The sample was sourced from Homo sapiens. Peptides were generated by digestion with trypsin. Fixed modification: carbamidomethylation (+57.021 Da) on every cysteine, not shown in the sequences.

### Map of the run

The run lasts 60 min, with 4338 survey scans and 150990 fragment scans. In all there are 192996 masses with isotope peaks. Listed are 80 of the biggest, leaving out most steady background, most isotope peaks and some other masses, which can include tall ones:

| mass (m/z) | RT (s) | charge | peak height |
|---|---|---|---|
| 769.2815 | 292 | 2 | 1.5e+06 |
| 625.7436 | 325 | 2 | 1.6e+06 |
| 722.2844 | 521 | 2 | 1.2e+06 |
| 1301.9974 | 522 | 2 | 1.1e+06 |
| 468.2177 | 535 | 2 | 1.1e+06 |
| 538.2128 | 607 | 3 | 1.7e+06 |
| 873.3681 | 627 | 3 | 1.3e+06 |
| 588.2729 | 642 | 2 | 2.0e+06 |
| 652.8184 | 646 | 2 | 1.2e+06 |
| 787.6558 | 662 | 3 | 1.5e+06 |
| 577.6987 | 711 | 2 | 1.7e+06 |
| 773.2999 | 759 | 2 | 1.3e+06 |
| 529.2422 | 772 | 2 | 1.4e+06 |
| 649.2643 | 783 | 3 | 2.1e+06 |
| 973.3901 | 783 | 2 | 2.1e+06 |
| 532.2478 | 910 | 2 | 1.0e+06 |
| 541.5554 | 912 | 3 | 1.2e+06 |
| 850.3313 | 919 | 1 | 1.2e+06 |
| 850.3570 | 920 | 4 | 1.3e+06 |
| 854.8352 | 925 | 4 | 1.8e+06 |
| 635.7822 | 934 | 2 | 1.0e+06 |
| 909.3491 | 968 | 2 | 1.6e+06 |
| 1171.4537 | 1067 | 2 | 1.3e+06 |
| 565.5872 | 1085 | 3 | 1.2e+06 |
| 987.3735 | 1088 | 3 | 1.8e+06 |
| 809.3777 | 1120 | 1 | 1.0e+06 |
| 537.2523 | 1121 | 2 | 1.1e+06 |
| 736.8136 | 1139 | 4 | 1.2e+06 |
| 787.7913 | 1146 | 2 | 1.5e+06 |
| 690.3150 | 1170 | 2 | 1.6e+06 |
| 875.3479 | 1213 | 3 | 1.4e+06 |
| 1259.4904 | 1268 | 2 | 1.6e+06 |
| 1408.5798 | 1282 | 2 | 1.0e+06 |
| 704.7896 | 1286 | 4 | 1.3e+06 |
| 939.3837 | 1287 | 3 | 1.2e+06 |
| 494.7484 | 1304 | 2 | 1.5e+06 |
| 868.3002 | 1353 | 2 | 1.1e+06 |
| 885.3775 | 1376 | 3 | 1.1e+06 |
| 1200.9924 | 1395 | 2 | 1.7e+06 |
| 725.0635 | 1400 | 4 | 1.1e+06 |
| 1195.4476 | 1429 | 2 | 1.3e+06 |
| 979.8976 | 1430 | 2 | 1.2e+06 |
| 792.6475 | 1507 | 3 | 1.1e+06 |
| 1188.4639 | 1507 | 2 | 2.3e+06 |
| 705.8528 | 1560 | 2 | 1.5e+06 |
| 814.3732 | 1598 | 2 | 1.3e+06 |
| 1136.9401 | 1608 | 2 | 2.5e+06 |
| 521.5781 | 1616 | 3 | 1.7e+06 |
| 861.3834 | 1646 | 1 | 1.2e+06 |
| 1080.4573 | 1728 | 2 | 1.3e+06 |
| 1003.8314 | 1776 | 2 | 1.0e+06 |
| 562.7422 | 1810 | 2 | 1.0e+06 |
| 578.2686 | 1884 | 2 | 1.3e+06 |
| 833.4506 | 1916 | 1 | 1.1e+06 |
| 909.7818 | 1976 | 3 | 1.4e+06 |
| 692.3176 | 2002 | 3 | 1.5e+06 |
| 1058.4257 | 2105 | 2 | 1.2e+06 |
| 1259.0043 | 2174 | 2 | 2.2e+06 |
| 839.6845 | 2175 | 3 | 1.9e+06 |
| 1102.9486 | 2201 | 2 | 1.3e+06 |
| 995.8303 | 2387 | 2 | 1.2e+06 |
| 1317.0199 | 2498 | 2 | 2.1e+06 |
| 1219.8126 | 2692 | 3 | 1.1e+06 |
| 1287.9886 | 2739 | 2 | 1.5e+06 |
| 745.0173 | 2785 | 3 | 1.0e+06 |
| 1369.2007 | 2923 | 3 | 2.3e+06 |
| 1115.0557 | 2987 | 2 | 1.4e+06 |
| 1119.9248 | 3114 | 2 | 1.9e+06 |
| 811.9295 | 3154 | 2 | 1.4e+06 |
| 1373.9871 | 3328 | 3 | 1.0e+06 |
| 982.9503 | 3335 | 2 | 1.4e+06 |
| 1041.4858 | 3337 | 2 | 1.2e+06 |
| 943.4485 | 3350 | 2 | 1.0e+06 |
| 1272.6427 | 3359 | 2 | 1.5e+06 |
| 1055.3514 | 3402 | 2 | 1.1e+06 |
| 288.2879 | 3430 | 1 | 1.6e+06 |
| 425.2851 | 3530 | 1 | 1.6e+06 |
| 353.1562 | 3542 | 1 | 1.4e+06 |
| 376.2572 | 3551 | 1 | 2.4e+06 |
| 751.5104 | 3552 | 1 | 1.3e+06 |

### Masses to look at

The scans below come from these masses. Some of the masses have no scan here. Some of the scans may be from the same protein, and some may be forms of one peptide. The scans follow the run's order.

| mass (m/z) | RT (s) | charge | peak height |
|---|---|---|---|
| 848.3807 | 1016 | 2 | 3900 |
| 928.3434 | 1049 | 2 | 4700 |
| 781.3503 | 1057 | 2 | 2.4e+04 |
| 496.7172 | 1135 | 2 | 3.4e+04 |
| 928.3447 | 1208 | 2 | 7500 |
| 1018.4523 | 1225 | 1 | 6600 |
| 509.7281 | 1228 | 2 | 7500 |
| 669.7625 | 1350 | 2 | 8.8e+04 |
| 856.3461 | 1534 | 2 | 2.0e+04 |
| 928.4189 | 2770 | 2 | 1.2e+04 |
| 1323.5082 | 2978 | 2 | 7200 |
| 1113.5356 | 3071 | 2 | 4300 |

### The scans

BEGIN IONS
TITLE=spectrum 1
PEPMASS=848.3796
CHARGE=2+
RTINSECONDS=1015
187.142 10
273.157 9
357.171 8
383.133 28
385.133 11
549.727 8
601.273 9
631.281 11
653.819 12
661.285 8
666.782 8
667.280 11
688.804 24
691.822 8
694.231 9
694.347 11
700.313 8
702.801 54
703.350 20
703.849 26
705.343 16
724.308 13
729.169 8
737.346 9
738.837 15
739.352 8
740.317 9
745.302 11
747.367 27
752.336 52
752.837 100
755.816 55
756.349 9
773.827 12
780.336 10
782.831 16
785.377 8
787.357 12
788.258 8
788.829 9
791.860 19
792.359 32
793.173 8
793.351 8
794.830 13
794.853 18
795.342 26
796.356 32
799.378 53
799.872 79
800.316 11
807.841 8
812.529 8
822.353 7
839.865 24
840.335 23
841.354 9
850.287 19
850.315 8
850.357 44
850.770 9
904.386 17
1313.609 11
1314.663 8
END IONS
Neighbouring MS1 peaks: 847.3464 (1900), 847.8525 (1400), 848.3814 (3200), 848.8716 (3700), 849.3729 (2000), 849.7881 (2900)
Shortlist:
1. SKS(+79.97)PPKSPEEEGAVSS 0.75
2. S(+79.97)KSPPKSPEEEGAVSS 0.15
Too few site-determining ions to place the modification firmly.
Assignments, assuming the first: b3 = 383.13, b13-H3PO4(2+) = 653.82, b12(2+) = 667.28, y14-H3PO4(2+) = 691.82, b13(2+) = 702.80, b14-H3PO4(2+) = 703.35, b14-H3PO4(2+) iso1 = 703.85, b14(2+) = 752.34, b7 = 792.36, y15-NH3(2+) = 796.36, precursor-H3PO4(2+) = 799.38, precursor-NH3(2+) = 839.87, y9 = 904.39, y13 = 1313.61

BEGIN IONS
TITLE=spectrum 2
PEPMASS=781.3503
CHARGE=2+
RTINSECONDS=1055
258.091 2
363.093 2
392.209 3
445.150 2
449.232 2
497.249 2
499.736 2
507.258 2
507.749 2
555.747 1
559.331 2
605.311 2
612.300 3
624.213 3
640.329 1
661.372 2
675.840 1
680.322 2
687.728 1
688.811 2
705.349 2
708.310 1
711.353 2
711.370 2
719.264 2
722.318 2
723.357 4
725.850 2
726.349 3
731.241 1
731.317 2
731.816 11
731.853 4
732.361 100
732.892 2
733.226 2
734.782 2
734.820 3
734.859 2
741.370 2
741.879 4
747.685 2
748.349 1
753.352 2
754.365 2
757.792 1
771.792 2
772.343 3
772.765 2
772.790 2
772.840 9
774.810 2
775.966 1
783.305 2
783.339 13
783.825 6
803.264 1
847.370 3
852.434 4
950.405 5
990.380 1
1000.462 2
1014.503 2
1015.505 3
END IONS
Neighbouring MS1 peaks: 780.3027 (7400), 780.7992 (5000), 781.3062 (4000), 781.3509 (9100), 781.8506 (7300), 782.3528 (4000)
Shortlist:
1. NAS(+79.97)RDQVVYGSGTK 0.99
Assignments: y4 = 392.21, y5 = 449.23, y11(2+) = 605.31, y6 = 612.30, b5 = 624.21, y12(2+) = 688.81, b13(2+) = 708.31, y7 = 711.37, precursor-H3PO4(2+) = 732.36, b7-H3PO4 = 753.35, precursor-H2O(2+) = 772.34, precursor-NH3(2+) = 772.84, b8-H3PO4 = 852.43, b8 = 950.41, b9-H3PO4 = 1015.51

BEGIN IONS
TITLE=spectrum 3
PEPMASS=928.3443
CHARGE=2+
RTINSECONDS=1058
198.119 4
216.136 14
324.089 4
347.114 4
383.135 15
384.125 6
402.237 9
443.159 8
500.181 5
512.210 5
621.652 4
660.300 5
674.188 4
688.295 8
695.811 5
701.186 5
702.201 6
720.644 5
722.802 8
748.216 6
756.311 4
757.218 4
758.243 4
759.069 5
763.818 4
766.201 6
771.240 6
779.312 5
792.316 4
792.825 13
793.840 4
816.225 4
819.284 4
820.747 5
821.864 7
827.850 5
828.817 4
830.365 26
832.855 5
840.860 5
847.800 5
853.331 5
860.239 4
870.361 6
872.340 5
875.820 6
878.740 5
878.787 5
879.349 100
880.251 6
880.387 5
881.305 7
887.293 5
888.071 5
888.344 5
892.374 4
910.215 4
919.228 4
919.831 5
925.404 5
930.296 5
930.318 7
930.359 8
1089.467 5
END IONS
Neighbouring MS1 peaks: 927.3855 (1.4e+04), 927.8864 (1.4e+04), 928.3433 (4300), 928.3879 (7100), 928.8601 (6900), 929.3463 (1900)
Shortlist:
1. SKS(+79.97)PPKS(+79.97)PEEEGAVS(+79.97)S 0.95
Assignments: b2 = 216.14, b3 = 383.14, y4 = 443.16, y5 = 500.18, y7-H3PO4 = 660.30, b6-NH3 = 688.30, b14(2+) = 792.32, b7 = 872.34, b15(2+) = 875.82, precursor-H3PO4(2+) = 879.35, y8 = 887.29, precursor-NH3(2+) = 919.83

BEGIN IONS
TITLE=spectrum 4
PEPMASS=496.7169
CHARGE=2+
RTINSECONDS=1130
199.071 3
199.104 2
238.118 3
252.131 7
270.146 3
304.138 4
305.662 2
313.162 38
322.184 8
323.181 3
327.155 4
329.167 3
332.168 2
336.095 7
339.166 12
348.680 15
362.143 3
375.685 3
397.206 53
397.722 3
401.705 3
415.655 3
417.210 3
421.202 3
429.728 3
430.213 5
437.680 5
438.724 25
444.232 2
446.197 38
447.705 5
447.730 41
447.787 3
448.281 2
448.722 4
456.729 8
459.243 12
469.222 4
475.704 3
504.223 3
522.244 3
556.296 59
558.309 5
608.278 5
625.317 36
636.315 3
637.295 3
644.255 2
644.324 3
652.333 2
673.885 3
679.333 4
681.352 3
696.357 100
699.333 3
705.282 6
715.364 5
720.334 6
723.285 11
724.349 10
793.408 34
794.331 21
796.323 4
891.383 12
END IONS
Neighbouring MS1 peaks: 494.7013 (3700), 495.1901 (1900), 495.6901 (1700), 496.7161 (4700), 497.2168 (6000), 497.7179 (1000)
Shortlist:
1. TPAS(+79.97)PHFR 0.99
Assignments: b2 = 199.10, b3-H2O = 252.13, b3 = 270.15, y5-H3PO4(2+) = 313.16, y2 = 322.18, int(PAS(+79.97)) = 336.10, b4-H3PO4 = 339.17, y6-H3PO4(2+) = 348.68, y5(2+) = 362.14, y7-H3PO4(2+) = 397.21, y7-NH3(2+) = 437.68, y7(2+) = 446.20, precursor-H3PO4(2+) = 447.73, y3 = 459.24, y4 = 556.30, y5-H3PO4 = 625.32, y6-H3PO4 = 696.36, y5-H2O = 705.28, b7-H3PO4 = 720.33, y5 = 723.29, y7-H3PO4 = 793.41, y6 = 794.33, y7 = 891.38

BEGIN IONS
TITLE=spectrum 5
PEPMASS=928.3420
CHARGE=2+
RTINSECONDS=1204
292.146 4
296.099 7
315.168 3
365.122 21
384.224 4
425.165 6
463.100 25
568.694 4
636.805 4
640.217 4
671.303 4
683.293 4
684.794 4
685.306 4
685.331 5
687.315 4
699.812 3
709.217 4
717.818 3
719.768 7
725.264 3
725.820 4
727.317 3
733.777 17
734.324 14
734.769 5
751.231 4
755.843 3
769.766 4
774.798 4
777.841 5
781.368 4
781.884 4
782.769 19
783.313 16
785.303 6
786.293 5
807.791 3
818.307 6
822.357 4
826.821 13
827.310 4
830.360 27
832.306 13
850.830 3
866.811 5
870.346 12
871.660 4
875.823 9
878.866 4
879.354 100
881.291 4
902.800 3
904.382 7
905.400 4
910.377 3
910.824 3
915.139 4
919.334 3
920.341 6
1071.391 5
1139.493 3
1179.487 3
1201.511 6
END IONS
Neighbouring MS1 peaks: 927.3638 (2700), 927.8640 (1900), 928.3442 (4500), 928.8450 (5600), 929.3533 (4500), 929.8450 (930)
Shortlist:
1. S(+79.97)KS(+79.97)PPKS(+79.97)PEEEGAVSS 0.70
Assignments: y3 = 292.15, b2 = 296.10, int(GAVS) = 315.17, b3-H3PO4 = 365.12, b3 = 463.10, b6-H3PO4 = 687.32, b13-H3PO4(2+) = 733.78, b13(2+) = 782.77, b14-H3PO4(2+) = 783.31, b6 = 785.30, b15-H3PO4(2+) = 826.82, b14(2+) = 832.31, b15-H2O(2+) = 866.81, b15(2+) = 875.82, precursor-H3PO4(2+) = 879.35, y9 = 904.38, precursor-H2O(2+) = 919.33, y10 = 1071.39

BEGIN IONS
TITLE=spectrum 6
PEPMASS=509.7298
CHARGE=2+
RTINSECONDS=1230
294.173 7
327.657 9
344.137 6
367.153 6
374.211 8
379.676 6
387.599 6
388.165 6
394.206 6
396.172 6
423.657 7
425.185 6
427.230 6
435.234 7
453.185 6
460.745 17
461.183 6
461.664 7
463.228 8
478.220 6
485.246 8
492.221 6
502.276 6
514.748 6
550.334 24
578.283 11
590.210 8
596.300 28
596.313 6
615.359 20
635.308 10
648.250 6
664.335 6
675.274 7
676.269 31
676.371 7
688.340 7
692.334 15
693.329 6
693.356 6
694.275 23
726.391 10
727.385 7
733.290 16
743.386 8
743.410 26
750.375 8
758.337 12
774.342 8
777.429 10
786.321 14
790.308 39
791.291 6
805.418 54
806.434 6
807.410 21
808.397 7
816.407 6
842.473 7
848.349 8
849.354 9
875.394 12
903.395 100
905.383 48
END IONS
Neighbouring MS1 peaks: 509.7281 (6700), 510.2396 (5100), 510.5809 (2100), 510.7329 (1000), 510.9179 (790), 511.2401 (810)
Shortlist:
1. LGGPPKS(+79.97)GEP 0.99
Assignments: y7(2+) = 396.17, y9(2+) = 453.19, precursor-H3PO4(2+) = 460.75, b6 = 550.33, y6-H3PO4 = 596.30, y6-H2O = 676.27, b8-H3PO4 = 676.37, y7-H3PO4 = 693.36, y6 = 694.28, y8-H3PO4 = 750.38, b8 = 774.34, b9-H3PO4 = 805.42, y9-H3PO4 = 807.41, y8 = 848.35, a9 = 875.39, b9 = 903.40, y9 = 905.38

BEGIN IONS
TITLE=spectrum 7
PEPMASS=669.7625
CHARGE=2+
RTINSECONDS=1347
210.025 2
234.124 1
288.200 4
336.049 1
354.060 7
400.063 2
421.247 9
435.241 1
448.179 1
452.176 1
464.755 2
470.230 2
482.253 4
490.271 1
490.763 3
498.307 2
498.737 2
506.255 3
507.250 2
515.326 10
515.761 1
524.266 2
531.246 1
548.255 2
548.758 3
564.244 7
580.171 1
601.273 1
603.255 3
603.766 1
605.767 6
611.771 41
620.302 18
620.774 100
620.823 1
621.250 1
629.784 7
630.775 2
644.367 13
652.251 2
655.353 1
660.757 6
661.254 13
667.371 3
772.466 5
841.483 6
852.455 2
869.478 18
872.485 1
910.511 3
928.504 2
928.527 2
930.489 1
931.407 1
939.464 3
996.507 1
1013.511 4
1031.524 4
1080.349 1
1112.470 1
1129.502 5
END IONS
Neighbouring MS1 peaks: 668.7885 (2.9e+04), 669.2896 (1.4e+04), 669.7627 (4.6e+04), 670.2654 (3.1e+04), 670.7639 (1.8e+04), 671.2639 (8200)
Shortlist: none found

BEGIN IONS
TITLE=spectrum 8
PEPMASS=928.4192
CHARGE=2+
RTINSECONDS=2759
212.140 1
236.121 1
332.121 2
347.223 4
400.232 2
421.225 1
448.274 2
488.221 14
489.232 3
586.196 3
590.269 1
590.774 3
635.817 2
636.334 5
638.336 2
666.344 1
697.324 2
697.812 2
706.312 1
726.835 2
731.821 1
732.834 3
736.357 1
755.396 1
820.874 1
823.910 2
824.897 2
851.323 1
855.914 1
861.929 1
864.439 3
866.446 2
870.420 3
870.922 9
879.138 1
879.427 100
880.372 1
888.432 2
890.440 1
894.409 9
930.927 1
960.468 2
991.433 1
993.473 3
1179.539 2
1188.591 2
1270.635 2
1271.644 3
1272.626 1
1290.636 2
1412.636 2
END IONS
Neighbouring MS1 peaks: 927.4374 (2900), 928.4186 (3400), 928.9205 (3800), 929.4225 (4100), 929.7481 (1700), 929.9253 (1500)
Shortlist:
1. (+42.01)-S(+79.97)YGRPPPDVEGMTSLK 0.99
Assignments: b3-H3PO4 = 332.12, y3 = 347.22, y4 = 448.27, b4-H3PO4 = 488.22, b4 = 586.20, b11-H3PO4(2+) = 590.27, y12(2+) = 635.82, y6 = 636.33, b13-H3PO4(2+) = 706.31, y15(2+) = 823.91, y8 = 864.44, precursor-H3PO4(2+) = 879.43, b8-H3PO4 = 894.41, b9-H3PO4 = 993.47, b11-H3PO4 = 1179.54, y12 = 1270.64

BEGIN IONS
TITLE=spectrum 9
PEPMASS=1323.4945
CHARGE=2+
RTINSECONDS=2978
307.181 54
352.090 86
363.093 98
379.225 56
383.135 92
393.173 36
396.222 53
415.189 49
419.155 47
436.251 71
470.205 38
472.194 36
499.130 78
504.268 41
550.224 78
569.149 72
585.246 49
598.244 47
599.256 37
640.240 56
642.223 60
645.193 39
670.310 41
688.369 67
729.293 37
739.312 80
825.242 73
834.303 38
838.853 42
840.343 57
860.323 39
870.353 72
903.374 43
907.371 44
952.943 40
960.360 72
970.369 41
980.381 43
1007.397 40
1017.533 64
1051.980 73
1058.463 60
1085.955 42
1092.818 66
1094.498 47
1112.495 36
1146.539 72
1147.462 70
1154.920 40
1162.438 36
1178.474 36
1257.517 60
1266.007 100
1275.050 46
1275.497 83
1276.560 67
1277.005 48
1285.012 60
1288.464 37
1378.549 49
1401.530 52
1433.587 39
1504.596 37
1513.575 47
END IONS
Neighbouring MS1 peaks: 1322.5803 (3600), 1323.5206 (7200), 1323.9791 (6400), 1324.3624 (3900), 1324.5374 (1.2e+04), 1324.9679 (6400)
Shortlist:
1. S(+79.97)PSM(+15.99)ISNDSETLEECMVCSDMK 0.75
2. SPSM(+15.99)ISNDS(+79.97)ETLEECMVCSDMK 0.05
Too few site-determining ions to place the modification firmly.
Assignments, assuming the first: b3 = 352.09, y3 = 393.17, b4 = 499.13, y5 = 640.24, y6 = 739.31, y7 = 870.35, b11-H3PO4 = 1147.46, y10 = 1288.46, y11 = 1401.53

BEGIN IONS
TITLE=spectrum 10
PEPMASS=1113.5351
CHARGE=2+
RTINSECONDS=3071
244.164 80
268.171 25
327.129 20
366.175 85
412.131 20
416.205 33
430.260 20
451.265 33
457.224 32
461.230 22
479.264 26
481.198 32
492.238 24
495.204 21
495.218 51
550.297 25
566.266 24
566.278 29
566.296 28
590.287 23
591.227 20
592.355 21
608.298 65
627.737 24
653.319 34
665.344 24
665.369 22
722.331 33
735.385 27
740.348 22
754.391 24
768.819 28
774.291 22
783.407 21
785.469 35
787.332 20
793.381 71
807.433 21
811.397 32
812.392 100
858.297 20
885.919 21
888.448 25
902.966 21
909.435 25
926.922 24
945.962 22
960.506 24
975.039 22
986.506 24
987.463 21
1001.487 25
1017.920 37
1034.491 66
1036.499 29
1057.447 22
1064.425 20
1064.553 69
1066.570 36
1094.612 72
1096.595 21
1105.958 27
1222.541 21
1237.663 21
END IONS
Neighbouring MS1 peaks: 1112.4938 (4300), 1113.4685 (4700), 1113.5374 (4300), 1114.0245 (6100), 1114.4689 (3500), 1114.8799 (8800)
Shortlist:
1. IDHLSSSAPGS(+79.97)PPDLLESVPK 0.98
Assignments: y2 = 244.16, b3 = 366.18, y4 = 430.26, a4 = 451.27, b4 = 479.26, b12-H3PO4(2+) = 566.28, b5 = 566.30, b6 = 653.32, int(PPDLLE) = 665.34, b7-H2O = 722.33, b7 = 740.35, y7 = 785.47, b8-H2O = 793.38, b8 = 811.40, b11-H3PO4 = 1034.49, precursor-H3PO4(2+) = 1064.55, y10 = 1094.61

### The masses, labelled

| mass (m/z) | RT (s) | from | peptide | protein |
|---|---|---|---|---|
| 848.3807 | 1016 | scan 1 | SKS(+79.97)PPKSPEEEGAVSS (site uncertain) | SRSF2 |
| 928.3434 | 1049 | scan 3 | SKS(+79.97)PPKS(+79.97)PEEEGAVS(+79.97)S | SRSF2 |
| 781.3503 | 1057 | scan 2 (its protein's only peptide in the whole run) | NAS(+79.97)RDQVVYGSGTK | TMC4 (rests on one peptide) |
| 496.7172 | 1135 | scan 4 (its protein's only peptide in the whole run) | TPAS(+79.97)PHFR | PML (rests on one peptide) |
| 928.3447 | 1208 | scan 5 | S(+79.97)KS(+79.97)PPKS(+79.97)PEEEGAVSS (uncertain) | SRSF2, if the peptide is right |
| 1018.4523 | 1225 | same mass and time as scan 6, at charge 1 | LGGPPKS(+79.97)GEP | PHF23 |
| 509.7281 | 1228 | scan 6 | LGGPPKS(+79.97)GEP | PHF23 |
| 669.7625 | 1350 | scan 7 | unknown | - |
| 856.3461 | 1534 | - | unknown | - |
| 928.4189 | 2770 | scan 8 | (+42.01)-S(+79.97)YGRPPPDVEGMTSLK | SRSF2 |
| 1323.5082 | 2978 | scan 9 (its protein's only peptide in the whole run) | S(+79.97)PSM(+15.99)ISNDSETLEECMVCSDMK (uncertain) | MIB1, if the peptide is right (rests on one peptide) |
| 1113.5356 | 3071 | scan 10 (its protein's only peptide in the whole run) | IDHLSSSAPGS(+79.97)PPDLLESVPK | RC3H1 (rests on one peptide) |

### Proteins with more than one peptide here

- Scans 1, 3 and 8: 2 peptides of Serine/arginine-rich splicing factor 2 (SRSF2, Q01130). These scans cover residues 2-17 and 206-221 of its 221 residues. Scan 5 may belong here too.